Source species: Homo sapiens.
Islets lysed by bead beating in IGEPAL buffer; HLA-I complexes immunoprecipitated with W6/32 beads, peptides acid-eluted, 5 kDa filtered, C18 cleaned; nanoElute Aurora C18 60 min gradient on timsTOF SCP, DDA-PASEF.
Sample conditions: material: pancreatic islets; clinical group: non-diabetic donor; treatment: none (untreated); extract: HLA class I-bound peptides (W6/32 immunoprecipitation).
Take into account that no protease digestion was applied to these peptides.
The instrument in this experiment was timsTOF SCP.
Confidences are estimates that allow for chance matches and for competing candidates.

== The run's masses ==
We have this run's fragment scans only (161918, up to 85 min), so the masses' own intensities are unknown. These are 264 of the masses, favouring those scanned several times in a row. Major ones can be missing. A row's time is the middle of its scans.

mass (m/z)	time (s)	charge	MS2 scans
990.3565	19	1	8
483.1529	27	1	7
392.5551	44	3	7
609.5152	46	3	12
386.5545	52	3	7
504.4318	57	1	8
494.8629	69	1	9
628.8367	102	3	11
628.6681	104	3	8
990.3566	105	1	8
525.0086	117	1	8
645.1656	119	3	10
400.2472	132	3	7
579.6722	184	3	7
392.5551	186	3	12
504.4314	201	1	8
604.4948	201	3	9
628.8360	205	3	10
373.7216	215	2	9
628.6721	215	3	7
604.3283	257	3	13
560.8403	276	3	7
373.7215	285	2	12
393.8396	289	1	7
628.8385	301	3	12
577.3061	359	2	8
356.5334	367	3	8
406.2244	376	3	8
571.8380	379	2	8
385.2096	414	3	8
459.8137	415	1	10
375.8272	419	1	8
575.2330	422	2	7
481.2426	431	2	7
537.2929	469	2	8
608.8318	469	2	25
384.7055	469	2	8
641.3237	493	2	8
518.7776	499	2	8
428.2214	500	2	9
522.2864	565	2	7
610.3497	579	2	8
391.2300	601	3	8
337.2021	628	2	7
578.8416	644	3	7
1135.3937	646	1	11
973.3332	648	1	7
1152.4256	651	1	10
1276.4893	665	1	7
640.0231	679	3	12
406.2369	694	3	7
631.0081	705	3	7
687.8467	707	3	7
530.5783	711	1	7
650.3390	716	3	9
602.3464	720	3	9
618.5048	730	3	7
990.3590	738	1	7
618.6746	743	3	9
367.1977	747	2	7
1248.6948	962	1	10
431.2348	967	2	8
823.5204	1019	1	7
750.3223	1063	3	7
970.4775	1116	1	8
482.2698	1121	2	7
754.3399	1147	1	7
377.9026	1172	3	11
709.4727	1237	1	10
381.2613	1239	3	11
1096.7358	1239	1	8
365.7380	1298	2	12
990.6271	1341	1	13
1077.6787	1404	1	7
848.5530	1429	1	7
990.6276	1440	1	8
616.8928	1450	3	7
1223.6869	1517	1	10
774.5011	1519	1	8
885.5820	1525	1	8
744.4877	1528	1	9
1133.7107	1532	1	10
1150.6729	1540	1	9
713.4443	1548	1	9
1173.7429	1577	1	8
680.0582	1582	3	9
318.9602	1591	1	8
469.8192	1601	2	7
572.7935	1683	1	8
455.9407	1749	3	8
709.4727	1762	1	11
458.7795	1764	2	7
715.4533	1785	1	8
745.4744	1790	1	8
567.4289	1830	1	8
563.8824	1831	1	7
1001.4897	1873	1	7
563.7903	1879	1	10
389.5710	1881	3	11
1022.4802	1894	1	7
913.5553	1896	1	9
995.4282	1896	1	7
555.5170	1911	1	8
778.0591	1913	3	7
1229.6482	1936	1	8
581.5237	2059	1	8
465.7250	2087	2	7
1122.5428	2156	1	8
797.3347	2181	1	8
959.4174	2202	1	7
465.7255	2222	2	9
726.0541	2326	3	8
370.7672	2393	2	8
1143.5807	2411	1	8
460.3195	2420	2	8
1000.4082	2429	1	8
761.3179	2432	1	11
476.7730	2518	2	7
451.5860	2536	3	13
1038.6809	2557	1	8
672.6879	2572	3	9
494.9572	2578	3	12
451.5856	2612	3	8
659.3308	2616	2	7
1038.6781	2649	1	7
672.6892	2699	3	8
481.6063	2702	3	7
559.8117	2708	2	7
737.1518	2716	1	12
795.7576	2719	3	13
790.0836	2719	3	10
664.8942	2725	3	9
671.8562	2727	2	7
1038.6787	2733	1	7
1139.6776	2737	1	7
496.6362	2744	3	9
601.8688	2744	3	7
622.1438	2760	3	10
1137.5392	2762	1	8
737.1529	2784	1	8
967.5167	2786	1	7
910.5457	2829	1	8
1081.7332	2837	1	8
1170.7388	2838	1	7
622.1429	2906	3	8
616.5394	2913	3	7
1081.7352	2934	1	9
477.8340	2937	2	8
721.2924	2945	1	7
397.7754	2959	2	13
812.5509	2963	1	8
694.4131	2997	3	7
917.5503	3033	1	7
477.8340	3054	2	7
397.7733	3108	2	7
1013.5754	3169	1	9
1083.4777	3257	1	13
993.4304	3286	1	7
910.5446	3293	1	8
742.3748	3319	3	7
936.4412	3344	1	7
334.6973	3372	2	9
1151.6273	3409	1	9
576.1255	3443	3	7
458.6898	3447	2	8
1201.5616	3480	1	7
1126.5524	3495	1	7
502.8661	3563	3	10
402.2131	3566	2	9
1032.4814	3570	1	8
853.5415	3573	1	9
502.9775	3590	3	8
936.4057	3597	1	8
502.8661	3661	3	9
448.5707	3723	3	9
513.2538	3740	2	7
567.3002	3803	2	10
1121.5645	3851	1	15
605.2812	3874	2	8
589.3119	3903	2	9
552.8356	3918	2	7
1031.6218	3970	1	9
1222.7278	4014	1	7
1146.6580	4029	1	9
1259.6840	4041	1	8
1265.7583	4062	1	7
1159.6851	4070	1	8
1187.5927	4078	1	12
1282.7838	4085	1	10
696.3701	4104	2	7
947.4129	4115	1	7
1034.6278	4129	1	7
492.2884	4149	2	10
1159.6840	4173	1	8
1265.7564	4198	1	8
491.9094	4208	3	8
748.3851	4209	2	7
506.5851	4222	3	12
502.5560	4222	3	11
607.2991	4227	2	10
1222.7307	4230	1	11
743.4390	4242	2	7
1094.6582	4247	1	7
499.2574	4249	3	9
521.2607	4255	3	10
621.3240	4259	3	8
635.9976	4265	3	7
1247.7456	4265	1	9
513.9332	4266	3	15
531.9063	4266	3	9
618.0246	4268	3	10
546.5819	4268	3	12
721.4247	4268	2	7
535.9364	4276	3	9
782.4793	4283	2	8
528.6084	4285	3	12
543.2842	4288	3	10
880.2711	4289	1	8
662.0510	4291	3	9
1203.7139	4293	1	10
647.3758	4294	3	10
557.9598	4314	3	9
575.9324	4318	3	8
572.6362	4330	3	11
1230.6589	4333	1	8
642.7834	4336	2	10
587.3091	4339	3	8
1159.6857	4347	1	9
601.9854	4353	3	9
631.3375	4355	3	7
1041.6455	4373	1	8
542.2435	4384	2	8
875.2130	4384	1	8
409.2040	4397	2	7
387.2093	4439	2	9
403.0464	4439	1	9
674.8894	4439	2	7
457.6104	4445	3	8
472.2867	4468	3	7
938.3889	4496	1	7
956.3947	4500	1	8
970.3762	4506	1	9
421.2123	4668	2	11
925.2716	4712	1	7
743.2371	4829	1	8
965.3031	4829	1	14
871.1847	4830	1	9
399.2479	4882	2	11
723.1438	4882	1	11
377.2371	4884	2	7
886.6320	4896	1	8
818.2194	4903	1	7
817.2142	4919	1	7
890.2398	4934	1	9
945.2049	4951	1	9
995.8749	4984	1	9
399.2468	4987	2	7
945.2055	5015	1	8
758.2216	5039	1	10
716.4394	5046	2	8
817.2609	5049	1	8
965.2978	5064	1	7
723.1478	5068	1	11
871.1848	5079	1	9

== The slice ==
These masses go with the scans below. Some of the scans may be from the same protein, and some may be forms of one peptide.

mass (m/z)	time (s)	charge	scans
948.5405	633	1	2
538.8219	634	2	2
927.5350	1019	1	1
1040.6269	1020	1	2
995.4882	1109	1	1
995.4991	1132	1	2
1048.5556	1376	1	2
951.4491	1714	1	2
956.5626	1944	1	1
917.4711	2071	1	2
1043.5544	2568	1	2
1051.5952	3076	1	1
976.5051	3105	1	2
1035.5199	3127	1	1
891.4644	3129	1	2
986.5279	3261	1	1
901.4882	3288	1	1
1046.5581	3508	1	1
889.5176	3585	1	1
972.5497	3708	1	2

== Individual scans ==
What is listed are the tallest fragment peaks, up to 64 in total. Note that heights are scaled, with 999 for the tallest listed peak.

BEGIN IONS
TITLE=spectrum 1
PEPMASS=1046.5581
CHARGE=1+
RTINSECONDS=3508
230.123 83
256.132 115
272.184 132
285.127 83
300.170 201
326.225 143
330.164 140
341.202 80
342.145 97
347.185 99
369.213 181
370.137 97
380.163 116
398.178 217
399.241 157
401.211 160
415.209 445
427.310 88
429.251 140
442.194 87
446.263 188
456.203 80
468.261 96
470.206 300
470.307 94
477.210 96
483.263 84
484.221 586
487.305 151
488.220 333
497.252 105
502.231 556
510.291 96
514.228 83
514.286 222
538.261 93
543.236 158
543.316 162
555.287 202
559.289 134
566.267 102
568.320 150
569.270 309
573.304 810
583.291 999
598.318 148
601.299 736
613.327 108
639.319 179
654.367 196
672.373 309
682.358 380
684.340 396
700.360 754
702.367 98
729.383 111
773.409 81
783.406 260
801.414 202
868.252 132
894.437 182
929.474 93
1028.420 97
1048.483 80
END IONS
ID: WLDSVVTQV
Conf.: very high
Fragment annotation: 347.185 (y3), 446.263 (y4), 300.170 (b2), 502.231 (b4), 601.299 (b5), 700.360 (b6), 801.414 (b7), 929.474 (b8), 729.383 (y7-H2O), 484.221 (b4-H2O), 583.291 (b5-H2O), 682.358 (b6-H2O), 783.406 (b7-H2O), 573.304 (a5), 672.373 (a6)

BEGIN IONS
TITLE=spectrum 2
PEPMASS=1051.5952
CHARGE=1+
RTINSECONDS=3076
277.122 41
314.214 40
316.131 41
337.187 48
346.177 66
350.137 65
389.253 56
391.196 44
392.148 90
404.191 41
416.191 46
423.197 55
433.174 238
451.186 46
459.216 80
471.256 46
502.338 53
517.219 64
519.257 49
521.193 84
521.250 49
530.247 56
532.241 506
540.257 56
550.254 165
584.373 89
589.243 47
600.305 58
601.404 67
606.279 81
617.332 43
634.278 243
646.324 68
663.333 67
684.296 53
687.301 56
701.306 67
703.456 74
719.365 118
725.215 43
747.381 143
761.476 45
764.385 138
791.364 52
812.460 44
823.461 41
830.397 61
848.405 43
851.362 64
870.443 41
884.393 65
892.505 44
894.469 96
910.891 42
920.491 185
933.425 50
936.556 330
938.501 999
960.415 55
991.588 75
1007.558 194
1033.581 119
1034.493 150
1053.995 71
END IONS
ID: DAYTVLTRI
Conf.: very high
Fragment annotation: 389.253 (y3), 502.338 (y4), 601.404 (y5), 936.556 (y8), 350.137 (b3), 451.186 (b4), 550.254 (b5), 663.333 (b6), 764.385 (b7), 920.491 (b8), 433.174 (b4-H2O), 532.241 (b5-H2O), 423.197 (a4), 892.505 (a8), 1033.581 (precursor-H2O), 314.214 (internal TVL)

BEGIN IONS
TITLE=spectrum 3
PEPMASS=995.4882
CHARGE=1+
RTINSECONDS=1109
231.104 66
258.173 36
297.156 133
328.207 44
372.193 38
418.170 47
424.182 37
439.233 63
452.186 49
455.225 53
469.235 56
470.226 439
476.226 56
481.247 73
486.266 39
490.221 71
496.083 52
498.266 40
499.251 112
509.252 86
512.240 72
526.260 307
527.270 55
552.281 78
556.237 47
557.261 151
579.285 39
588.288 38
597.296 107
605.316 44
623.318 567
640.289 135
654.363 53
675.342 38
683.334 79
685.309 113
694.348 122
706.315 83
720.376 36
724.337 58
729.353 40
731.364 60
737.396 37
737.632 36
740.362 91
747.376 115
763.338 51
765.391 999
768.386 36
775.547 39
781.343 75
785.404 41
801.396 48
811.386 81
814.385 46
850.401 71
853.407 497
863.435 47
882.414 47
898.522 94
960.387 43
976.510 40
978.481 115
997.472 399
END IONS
ID: AAPAQSPAAPD
Conf.: very high
Fragment annotation: 231.104 (y2), 470.226 (y5), 557.261 (y6), 685.309 (y7), 853.407 (y9), 439.233 (b5), 526.260 (b6), 623.318 (b7), 694.348 (b8), 765.391 (b9), 509.252 (b6-NH3), 605.316 (b7-H2O), 747.376 (b9-H2O), 498.266 (a6), 737.396 (a9), 978.481 (precursor-NH3), 297.156 (internal PAQ), 481.247 (internal PAQSP), 552.281 (internal PAQSPA), 527.270 (b6 iso1)

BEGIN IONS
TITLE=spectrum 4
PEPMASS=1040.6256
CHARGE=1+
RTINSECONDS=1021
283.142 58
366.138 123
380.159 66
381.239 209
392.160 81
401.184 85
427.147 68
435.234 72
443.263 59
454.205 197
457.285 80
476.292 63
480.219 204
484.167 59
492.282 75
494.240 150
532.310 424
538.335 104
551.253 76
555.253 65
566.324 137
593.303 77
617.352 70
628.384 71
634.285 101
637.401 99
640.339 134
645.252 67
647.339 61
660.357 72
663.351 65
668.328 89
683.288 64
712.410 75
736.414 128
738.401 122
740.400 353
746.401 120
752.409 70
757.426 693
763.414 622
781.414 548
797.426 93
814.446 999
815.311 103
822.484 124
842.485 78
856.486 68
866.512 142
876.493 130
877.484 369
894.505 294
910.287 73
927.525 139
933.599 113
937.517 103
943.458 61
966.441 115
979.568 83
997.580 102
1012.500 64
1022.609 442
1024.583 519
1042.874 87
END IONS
ID: ILGPQGNTIK
Conf.: very high
Fragment annotation: 532.310 (y5), 660.357 (y6), 757.426 (y7), 814.446 (y8), 927.525 (y9), 381.239 (b4), 566.324 (b6), 781.414 (b8), 894.505 (b9), 740.400 (y7-NH3), 797.426 (y8-NH3), 492.282 (b5-NH3), 663.351 (b7-NH3), 763.414 (b8-H2O), 876.493 (b9-H2O), 877.484 (b9-NH3), 538.335 (a6), 866.512 (a9), 1022.609 (precursor-H2O), 283.142 (internal GPQ), 401.184 (internal QGNT)

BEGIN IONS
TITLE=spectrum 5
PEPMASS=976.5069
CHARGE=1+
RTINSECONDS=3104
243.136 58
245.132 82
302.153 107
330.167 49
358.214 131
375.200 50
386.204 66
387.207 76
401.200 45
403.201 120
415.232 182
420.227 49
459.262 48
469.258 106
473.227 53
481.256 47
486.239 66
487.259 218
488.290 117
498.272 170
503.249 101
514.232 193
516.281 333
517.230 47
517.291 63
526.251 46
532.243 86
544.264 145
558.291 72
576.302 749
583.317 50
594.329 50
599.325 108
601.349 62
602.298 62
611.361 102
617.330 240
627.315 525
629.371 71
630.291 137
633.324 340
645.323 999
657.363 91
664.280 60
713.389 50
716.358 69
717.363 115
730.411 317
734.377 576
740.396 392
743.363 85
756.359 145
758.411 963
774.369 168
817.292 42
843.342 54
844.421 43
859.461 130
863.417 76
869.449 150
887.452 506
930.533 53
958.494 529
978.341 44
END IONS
ID: IETGPFLEA
Conf.: very high
Fragment annotation: 576.302 (y5), 633.324 (y6), 734.377 (y7), 863.417 (y8), 243.136 (b2), 401.200 (b4), 645.323 (b6), 758.411 (b7), 887.452 (b8), 558.291 (y5-H2O), 716.358 (y7-H2O), 627.315 (b6-H2O), 740.396 (b7-H2O), 869.449 (b8-H2O), 617.330 (a6), 730.411 (a7), 859.461 (a8), 958.494 (precursor-H2O), 245.132 (internal PF), 302.153 (internal GPF), 358.214 (internal PFL), 403.201 (internal TGPF), 415.232 (internal GPFL), 487.259 (internal PFLE)

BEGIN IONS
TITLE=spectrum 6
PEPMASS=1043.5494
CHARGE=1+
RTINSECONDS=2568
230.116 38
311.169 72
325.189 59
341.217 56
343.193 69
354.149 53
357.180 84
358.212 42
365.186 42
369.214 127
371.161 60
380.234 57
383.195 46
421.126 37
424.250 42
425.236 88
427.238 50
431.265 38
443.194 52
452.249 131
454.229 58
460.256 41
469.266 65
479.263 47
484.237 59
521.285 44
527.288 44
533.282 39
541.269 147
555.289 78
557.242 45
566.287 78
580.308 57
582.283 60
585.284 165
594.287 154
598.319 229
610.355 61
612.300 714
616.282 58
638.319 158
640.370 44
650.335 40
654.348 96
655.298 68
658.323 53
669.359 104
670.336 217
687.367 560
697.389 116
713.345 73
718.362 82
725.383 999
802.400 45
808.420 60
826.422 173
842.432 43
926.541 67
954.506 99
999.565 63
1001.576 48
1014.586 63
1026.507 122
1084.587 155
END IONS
ID: GLADPSALTQA
Conf.: very high
Fragment annotation: 687.367 (y7), 802.400 (y8), 357.180 (b4), 454.229 (b5), 541.269 (b6), 612.300 (b7), 725.383 (b8), 826.422 (b9), 954.506 (b10), 669.359 (y7-H2O), 670.336 (y7-NH3), 594.287 (b7-H2O), 808.420 (b9-H2O), 697.389 (a8), 1026.507 (precursor-NH3), 230.116 (internal TQ), 325.189 (internal LTQ-H2O), 343.193 (internal LTQ), 369.214 (internal PSAL), 371.161 (internal ADPS), 598.319 (internal PSALTQ)

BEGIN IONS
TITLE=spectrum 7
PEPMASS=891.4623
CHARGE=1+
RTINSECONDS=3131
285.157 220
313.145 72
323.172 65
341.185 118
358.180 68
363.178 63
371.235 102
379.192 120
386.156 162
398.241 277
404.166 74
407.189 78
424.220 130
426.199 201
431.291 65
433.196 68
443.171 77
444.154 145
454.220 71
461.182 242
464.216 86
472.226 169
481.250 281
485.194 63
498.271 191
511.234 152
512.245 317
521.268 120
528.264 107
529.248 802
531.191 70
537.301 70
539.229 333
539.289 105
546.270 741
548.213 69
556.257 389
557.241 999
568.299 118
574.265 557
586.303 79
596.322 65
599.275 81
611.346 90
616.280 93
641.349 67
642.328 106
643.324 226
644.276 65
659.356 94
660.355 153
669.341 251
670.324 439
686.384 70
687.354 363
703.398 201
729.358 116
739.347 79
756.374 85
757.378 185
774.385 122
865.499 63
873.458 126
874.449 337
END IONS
ID: GMTNGILSV
Conf.: very high
Fragment annotation: 431.291 (y4), 703.398 (y7), 404.166 (b4), 461.182 (b5), 574.265 (b6), 687.354 (b7), 774.385 (b8), 686.384 (y7-NH3), 386.156 (b4-H2O), 443.171 (b5-H2O), 444.154 (b5-NH3), 556.257 (b6-H2O), 557.241 (b6-NH3), 669.341 (b7-H2O), 670.324 (b7-NH3), 756.374 (b8-H2O), 757.378 (b8-NH3), 546.270 (a6), 659.356 (a7), 873.458 (precursor-H2O), 874.449 (precursor-NH3), 285.157 (internal NGI), 371.235 (internal GILS), 398.241 (internal NGIL)

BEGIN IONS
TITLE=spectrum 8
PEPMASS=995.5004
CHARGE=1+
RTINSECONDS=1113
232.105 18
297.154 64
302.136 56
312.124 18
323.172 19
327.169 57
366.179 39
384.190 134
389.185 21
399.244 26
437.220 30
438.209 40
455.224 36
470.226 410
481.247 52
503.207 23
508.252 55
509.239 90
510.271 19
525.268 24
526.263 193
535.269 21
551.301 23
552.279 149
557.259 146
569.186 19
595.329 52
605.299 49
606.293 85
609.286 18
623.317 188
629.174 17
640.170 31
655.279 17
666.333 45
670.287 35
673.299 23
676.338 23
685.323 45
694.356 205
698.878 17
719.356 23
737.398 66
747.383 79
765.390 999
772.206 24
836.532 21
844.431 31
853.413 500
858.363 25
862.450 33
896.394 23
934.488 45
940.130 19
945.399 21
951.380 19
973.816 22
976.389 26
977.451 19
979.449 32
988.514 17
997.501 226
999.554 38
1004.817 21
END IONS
Same precursor as scan 3 and at about the same time. The peaks in common include scan 3's b6, b7, b8, b9, y5, y6, y7 and y9.
ID: AAPAQSPAAPD
Conf.: high
Fragment annotation: 302.136 (y3), 470.226 (y5), 557.259 (y6), 685.323 (y7), 853.413 (y9), 526.263 (b6), 623.317 (b7), 694.356 (b8), 765.390 (b9), 862.450 (b10), 508.252 (b6-H2O), 509.239 (b6-NH3), 605.299 (b7-H2O), 606.293 (b7-NH3), 676.338 (b8-H2O), 747.383 (b9-H2O), 844.431 (b10-H2O), 595.329 (a7), 737.398 (a9), 297.154 (internal PAQ), 327.169 (internal SPAA), 384.190 (internal PAQS), 481.247 (internal PAQSP), 552.279 (internal PAQSPA)

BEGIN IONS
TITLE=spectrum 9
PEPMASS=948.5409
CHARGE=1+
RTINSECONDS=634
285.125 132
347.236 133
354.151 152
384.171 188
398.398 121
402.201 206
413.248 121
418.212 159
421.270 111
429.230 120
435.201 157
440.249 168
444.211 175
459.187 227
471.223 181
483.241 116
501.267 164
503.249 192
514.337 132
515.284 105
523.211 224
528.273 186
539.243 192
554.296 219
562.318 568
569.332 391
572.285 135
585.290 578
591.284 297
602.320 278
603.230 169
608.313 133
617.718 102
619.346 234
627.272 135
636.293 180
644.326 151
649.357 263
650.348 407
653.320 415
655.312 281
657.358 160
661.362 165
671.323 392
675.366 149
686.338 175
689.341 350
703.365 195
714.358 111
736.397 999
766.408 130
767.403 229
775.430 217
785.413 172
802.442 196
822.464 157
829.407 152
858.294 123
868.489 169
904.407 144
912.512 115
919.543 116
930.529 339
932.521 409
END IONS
ID: VISSNTSLK
Conf.: very high
Fragment annotation: 347.236 (y3), 562.318 (y5), 649.357 (y6), 736.397 (y7), 501.267 (b5), 602.320 (b6), 689.341 (b7), 802.442 (b8), 483.241 (b5-H2O), 585.290 (b6-NH3), 671.323 (b7-H2O), 785.413 (b8-NH3), 661.362 (a7), 930.529 (precursor-H2O), 402.201 (internal ISSN)

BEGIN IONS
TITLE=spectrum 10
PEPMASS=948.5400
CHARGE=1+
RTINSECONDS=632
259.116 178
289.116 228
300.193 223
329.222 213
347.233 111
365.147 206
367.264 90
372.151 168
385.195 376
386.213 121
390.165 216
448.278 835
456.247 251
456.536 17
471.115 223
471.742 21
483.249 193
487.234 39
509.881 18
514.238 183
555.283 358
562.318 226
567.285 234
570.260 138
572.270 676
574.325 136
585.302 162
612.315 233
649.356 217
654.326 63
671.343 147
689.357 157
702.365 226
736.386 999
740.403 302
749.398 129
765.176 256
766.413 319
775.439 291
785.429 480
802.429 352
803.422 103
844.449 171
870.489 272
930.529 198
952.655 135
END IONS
Same precursor as scan 9 and at about the same time. Shared peaks include that scan's b7, b8, y3, y5, y6 and y7.
ID: VISSNTSLK
Conf.: very high
Fragment annotation: 347.233 (y3), 448.278 (y4), 562.318 (y5), 649.356 (y6), 736.386 (y7), 300.193 (b3), 689.357 (b7), 802.429 (b8), 329.222 (y3-H2O), 483.249 (b5-H2O), 585.302 (b6-NH3), 671.343 (b7-H2O), 930.529 (precursor-H2O), 289.116 (internal SSN), 390.165 (internal SSNT), 803.422 (b8 iso1)

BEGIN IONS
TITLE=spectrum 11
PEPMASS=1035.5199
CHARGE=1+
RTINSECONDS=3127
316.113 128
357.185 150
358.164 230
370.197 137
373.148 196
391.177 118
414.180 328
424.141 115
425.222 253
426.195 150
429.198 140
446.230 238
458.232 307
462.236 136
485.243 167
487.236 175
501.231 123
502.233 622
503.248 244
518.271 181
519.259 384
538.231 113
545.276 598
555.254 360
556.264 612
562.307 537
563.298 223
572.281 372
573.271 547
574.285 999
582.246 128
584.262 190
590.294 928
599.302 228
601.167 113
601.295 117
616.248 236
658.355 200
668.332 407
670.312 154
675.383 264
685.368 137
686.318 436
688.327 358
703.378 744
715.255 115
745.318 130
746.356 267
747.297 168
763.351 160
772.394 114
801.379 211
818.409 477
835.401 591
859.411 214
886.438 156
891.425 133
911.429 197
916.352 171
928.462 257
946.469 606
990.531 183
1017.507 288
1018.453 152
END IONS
ID: SLFNGALDQA
Conf.: very high
Fragment annotation: 446.230 (y4), 574.285 (y6), 688.327 (y7), 835.401 (y8), 462.236 (b4), 519.259 (b5), 590.294 (b6), 703.378 (b7), 818.409 (b8), 946.469 (b9), 670.312 (y7-H2O), 502.233 (b5-NH3), 572.281 (b6-H2O), 573.271 (b6-NH3), 685.368 (b7-H2O), 801.379 (b8-NH3), 928.462 (b9-H2O), 562.307 (a6), 675.383 (a7), 1017.507 (precursor-H2O)

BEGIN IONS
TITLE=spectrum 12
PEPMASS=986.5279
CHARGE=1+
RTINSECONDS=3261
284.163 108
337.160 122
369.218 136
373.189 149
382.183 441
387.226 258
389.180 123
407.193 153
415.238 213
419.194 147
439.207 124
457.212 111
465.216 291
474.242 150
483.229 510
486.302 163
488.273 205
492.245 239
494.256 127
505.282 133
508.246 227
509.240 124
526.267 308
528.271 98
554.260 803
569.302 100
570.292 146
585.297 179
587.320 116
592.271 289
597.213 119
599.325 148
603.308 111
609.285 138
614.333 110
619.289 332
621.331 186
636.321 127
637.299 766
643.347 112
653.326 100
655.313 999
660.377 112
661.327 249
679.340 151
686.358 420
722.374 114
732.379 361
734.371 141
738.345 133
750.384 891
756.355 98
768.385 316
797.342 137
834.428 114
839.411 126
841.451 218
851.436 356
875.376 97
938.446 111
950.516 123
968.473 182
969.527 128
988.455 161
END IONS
ID: FAYTATLTV
Conf.: very high
Fragment annotation: 382.183 (b3), 483.229 (b4), 554.260 (b5), 655.313 (b6), 768.385 (b7), 486.302 (y5-H2O), 587.320 (y6-H2O), 465.216 (b4-H2O), 637.299 (b6-H2O), 750.384 (b7-H2O), 851.436 (b8-H2O), 526.267 (a5), 968.473 (precursor-H2O), 969.527 (precursor-NH3), 387.226 (internal TATL), 407.193 (internal AYTA)

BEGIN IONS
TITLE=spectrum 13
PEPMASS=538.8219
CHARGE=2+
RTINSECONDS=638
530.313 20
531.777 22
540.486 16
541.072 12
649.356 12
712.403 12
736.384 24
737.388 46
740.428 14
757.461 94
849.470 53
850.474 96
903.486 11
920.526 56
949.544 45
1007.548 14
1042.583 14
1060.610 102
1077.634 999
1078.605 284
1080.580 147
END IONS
ID: KVISSNTSLK
Conf.: high
Fragment annotation: 649.356 (y6), 736.384 (y7), 849.470 (y8), 712.403 (b7-H2O), 530.313 (precursor-NH3++)

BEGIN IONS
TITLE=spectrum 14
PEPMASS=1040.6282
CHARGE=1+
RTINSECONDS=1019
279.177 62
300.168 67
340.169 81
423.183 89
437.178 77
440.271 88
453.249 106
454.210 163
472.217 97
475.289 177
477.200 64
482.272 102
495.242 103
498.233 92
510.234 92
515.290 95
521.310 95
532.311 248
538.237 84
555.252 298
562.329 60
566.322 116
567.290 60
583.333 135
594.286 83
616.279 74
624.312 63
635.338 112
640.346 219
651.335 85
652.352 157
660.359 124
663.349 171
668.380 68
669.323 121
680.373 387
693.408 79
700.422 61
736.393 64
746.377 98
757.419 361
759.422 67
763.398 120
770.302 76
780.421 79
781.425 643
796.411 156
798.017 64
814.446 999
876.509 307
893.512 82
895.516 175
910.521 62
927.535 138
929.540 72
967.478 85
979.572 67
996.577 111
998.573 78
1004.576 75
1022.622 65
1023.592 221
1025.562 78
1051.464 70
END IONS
The same precursor as scan 4 and at about the same time. Shared peaks include that scan's b6, b8, y5, y6, y7, y8 and y9.
ID: ILGPQGNTIK
Conf.: very high
Fragment annotation: 475.289 (y4), 532.311 (y5), 660.359 (y6), 757.419 (y7), 814.446 (y8), 927.535 (y9), 566.322 (b6), 680.373 (b7), 781.425 (b8), 515.290 (y5-NH3), 663.349 (b7-NH3), 763.398 (b8-H2O), 876.509 (b9-H2O), 1023.592 (precursor-NH3), 498.233 (internal PQGNT)

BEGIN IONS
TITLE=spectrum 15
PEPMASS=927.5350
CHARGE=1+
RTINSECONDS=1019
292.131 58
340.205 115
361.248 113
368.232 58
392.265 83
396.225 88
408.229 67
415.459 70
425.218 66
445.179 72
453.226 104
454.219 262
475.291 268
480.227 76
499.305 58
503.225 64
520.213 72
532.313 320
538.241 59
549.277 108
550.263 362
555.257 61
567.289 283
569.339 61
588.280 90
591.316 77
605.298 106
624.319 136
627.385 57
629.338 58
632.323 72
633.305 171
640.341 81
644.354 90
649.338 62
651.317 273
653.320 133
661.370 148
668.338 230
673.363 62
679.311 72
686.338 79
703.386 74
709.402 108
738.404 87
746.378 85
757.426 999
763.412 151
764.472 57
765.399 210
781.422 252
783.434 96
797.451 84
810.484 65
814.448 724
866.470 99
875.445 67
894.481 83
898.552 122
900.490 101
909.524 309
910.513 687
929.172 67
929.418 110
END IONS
Relative to scan 4, this peptide measures about 113.09 Da lighter. Recurring here: that scan's y5, y7 and y8. Moved by the same mass: that scan's b8 to 668.338 (b7 here), b9 to 781.422 (b8 here).
ID: LGPQGNTIK
Conf.: very high
Fragment annotation: 361.248 (y3), 475.291 (y4), 532.313 (y5), 757.426 (y7), 814.448 (y8), 396.225 (b4), 567.289 (b6), 668.338 (b7), 781.422 (b8), 549.277 (b6-H2O), 550.263 (b6-NH3), 651.317 (b7-NH3), 763.412 (b8-H2O), 368.232 (a4), 640.341 (a7), 909.524 (precursor-H2O), 910.513 (precursor-NH3)

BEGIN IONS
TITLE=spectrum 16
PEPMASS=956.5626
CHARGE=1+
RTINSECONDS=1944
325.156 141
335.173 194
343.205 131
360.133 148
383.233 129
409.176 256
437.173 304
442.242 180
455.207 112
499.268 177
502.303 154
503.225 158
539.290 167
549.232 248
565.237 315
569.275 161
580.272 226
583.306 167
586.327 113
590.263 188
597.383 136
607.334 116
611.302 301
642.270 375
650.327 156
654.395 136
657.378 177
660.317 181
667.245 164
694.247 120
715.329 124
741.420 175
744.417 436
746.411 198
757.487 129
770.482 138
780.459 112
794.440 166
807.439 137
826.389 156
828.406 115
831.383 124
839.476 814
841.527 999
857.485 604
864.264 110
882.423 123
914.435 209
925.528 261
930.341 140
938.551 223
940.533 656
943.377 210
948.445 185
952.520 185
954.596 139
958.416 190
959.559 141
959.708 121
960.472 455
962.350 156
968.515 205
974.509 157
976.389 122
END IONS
ID: DAVRGQIVV
Conf.: high
Fragment annotation: 841.527 (y8), 442.242 (b4), 499.268 (b5), 839.476 (b8), 654.395 (y6-NH3), 938.551 (precursor-H2O)

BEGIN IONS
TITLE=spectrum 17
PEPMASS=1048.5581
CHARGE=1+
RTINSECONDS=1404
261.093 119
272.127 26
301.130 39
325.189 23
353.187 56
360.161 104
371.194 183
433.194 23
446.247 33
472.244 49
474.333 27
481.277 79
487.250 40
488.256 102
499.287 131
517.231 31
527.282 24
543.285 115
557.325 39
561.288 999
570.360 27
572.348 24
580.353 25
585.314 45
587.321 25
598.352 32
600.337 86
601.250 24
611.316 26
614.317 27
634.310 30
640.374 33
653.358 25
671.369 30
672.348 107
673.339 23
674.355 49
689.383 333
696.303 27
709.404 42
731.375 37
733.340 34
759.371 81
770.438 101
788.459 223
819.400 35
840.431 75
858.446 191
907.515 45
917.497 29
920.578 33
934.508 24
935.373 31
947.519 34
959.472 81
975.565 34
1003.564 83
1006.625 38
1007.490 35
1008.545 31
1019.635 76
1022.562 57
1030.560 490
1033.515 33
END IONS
ID: MEVKPSSVTA
Conf.: high
Fragment annotation: 561.288 (y6), 689.383 (y7), 788.459 (y8), 917.497 (y9), 261.093 (b2), 360.161 (b3), 488.256 (b4), 585.314 (b5), 672.348 (b6), 759.371 (b7), 858.446 (b8), 959.472 (b9), 543.285 (y6-H2O), 671.369 (y7-H2O), 770.438 (y8-H2O), 840.431 (b8-H2O), 731.375 (a7), 1030.560 (precursor-H2O), 272.127 (internal PSS), 371.194 (internal PSSV), 472.244 (internal PSSVT)

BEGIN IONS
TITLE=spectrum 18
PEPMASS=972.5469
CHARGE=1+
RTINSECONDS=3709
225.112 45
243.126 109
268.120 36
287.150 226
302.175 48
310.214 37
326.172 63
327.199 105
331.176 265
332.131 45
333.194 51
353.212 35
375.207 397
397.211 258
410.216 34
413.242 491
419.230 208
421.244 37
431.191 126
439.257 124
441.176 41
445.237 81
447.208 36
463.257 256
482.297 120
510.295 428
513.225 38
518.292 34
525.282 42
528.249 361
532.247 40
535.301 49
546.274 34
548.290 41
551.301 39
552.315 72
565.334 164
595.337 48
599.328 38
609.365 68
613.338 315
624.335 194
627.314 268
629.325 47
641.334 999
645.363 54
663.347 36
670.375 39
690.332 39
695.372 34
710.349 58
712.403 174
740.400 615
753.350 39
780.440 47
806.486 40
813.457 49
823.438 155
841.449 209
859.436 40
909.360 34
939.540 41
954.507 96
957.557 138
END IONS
ID: LPVEAMVTI
Conf.: very high
Fragment annotation: 463.257 (y4), 663.347 (y6), 310.214 (b3), 439.257 (b4), 510.295 (b5), 641.334 (b6), 740.400 (b7), 841.449 (b8), 421.244 (b4-H2O), 823.438 (b8-H2O), 482.297 (a5), 613.338 (a6), 712.403 (a7), 813.457 (a8), 326.172 (internal PVE), 332.131 (internal EAM), 397.211 (internal PVEA), 431.191 (internal VEAM), 528.249 (internal PVEAM), 627.314 (internal PVEAMV)

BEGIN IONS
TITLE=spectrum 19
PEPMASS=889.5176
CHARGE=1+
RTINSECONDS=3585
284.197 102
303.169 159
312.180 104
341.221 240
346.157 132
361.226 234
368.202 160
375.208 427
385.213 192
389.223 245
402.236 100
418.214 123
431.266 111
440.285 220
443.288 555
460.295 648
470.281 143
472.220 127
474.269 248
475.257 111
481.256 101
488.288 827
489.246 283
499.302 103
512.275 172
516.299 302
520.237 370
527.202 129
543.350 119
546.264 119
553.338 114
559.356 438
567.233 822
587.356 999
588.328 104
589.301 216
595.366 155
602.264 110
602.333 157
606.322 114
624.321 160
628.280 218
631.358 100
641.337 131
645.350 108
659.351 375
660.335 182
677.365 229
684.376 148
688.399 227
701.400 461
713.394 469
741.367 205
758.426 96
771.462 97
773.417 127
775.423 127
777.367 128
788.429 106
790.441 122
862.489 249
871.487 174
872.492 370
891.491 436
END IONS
ID: VLAGFVNGL
Conf.: very high
Fragment annotation: 303.169 (y3), 402.236 (y4), 606.322 (y6), 677.365 (y7), 790.441 (y8), 284.197 (b3), 341.221 (b4), 488.288 (b5), 587.356 (b6), 701.400 (b7), 758.426 (b8), 385.213 (y4-NH3), 589.301 (y6-NH3), 660.335 (y7-NH3), 773.417 (y8-NH3), 470.281 (b5-H2O), 684.376 (b7-NH3), 460.295 (a5), 559.356 (a6), 872.492 (precursor-NH3), 375.208 (internal AGFV), 389.223 (internal LAGF), 418.214 (internal GFVN)

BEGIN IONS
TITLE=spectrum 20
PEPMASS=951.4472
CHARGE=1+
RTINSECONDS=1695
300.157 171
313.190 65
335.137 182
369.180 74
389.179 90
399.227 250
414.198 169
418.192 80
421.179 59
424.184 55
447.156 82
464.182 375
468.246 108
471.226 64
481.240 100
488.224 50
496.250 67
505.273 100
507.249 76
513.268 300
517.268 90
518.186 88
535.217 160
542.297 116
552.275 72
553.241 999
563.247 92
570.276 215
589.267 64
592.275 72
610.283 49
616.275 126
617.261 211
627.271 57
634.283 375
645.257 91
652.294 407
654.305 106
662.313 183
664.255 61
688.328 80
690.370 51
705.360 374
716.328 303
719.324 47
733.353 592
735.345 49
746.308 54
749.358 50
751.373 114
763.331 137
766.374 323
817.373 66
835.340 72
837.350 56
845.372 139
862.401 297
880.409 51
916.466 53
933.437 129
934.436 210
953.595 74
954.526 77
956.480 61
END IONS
ID: AEVVNGYEA
Conf.: very high
Fragment annotation: 652.294 (y6), 751.373 (y7), 880.409 (y8), 300.157 (b3), 399.227 (b4), 513.268 (b5), 733.353 (b7), 862.401 (b8), 421.179 (y4-H2O), 535.217 (y5-H2O), 634.283 (y6-H2O), 496.250 (b5-NH3), 552.275 (b6-H2O), 716.328 (b7-NH3), 845.372 (b8-NH3), 705.360 (a7), 933.437 (precursor-H2O), 934.436 (precursor-NH3), 313.190 (internal VVN), 335.137 (internal NGY), 464.182 (internal NGYE)

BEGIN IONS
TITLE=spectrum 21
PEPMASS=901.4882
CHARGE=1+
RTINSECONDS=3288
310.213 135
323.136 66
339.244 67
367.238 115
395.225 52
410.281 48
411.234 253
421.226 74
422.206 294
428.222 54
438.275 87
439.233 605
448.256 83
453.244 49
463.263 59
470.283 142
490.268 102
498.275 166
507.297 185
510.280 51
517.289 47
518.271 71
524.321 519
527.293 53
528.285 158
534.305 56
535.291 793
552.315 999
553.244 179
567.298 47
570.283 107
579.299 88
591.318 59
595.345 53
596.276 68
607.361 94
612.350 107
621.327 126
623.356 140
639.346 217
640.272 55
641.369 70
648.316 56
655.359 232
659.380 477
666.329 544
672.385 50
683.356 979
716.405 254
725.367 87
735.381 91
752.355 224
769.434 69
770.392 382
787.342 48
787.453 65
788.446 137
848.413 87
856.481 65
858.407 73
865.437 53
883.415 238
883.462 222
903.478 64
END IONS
ID: NAGPVIMSI
Conf.: very high
Fragment annotation: 463.263 (y4), 659.380 (y6), 716.405 (y7), 787.453 (y8), 439.233 (b5), 552.315 (b6), 683.356 (b7), 770.392 (b8), 641.369 (y6-H2O), 769.434 (y8-H2O), 323.136 (b4-NH3), 421.226 (b5-H2O), 422.206 (b5-NH3), 534.305 (b6-H2O), 535.291 (b6-NH3), 666.329 (b7-NH3), 411.234 (a5), 524.321 (a6), 655.359 (a7), 883.462 (precursor-H2O), 310.213 (internal PVI), 367.238 (internal GPVI), 528.285 (internal PVIMS)

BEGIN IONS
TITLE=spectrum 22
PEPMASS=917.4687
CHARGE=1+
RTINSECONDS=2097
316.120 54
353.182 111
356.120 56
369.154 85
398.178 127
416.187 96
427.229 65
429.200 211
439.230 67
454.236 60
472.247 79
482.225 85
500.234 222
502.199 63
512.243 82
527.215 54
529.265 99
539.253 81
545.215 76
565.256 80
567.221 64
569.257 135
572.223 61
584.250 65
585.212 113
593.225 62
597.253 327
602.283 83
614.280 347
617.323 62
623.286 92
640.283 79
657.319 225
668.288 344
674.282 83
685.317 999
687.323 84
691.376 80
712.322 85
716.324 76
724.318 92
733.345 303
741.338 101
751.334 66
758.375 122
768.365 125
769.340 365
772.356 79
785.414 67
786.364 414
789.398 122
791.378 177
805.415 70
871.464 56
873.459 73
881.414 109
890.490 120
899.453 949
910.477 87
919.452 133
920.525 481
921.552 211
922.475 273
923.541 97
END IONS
ID: ALGEENATL
Conf.: very high
Fragment annotation: 733.345 (y7), 500.234 (b5), 614.280 (b6), 685.317 (b7), 786.364 (b8), 529.265 (y5-H2O), 353.182 (b4-H2O), 482.225 (b5-H2O), 597.253 (b6-NH3), 668.288 (b7-NH3), 769.340 (b8-NH3), 472.247 (a5), 657.319 (a7), 758.375 (a8), 899.453 (precursor-H2O), 316.120 (internal GEE), 429.200 (internal LGEE)

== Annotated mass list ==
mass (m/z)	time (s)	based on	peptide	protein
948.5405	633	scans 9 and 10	VISSNTSLK	SMC5
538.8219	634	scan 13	KVISSNTSLK	SMC5
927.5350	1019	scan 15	LGPQGNTIK	KHDRBS1
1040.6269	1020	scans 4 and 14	ILGPQGNTIK	KHDRBS1
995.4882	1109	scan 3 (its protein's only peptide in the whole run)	AAPAQSPAAPD	LACTB (rests on one peptide)
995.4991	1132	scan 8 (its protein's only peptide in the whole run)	AAPAQSPAAPD	LACTB (rests on one peptide)
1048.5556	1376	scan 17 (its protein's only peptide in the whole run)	MEVKPSSVTA	BTG3 (rests on one peptide)
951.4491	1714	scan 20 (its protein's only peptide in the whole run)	AEVVNGYEA	ANKRD13A (rests on one peptide)
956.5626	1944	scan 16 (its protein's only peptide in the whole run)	DAVRGQIVV	SMURF1 (rests on one peptide)
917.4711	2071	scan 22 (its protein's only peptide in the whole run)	ALGEENATL	NFIL3 (rests on one peptide)
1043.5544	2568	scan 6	GLADPSALTQA	WRNIP1
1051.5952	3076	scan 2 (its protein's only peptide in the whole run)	DAYTVLTRI	RUVBL2 (rests on one peptide)
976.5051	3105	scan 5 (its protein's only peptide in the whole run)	IETGPFLEA	GLTP (rests on one peptide)
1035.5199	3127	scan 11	SLFNGALDQA	SLC30A7
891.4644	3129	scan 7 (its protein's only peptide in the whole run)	GMTNGILSV	UTP15 (rests on one peptide)
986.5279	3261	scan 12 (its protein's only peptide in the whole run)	FAYTATLTV	ZBTB7A (rests on one peptide)
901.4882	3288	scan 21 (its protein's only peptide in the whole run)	NAGPVIMSI	PABPN1 (rests on one peptide)
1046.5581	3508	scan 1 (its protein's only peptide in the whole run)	WLDSVVTQV	RFX2 (rests on one peptide)
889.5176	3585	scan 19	VLAGFVNGL	SLC30A7
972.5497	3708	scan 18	LPVEAMVTI	WRNIP1

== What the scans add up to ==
- Scans 4, 14 and 15: 2 peptides of KH domain-containing, RNA-binding, signal transduction-associated protein 1 (KHDRBS1, Q07666). These scans cover residues 176-185 of its 443 residues.
- Scans 6 and 18: 2 peptides of ATPase WRNIP1 (WRNIP1, Q96S55). These scans cover residues 380-388 and 548-558 of its 665 residues.
- Scans 9, 10 and 13: 2 peptides of Structural maintenance of chromosomes protein 5 (SMC5, Q8IY18). These scans cover residues 629-638 of its 1101 residues.
- Scans 11 and 19: 2 peptides of Zinc transporter 7 (SLC30A7, Q8NEW0). These scans cover residues 105-113 and 177-186 of its 376 residues.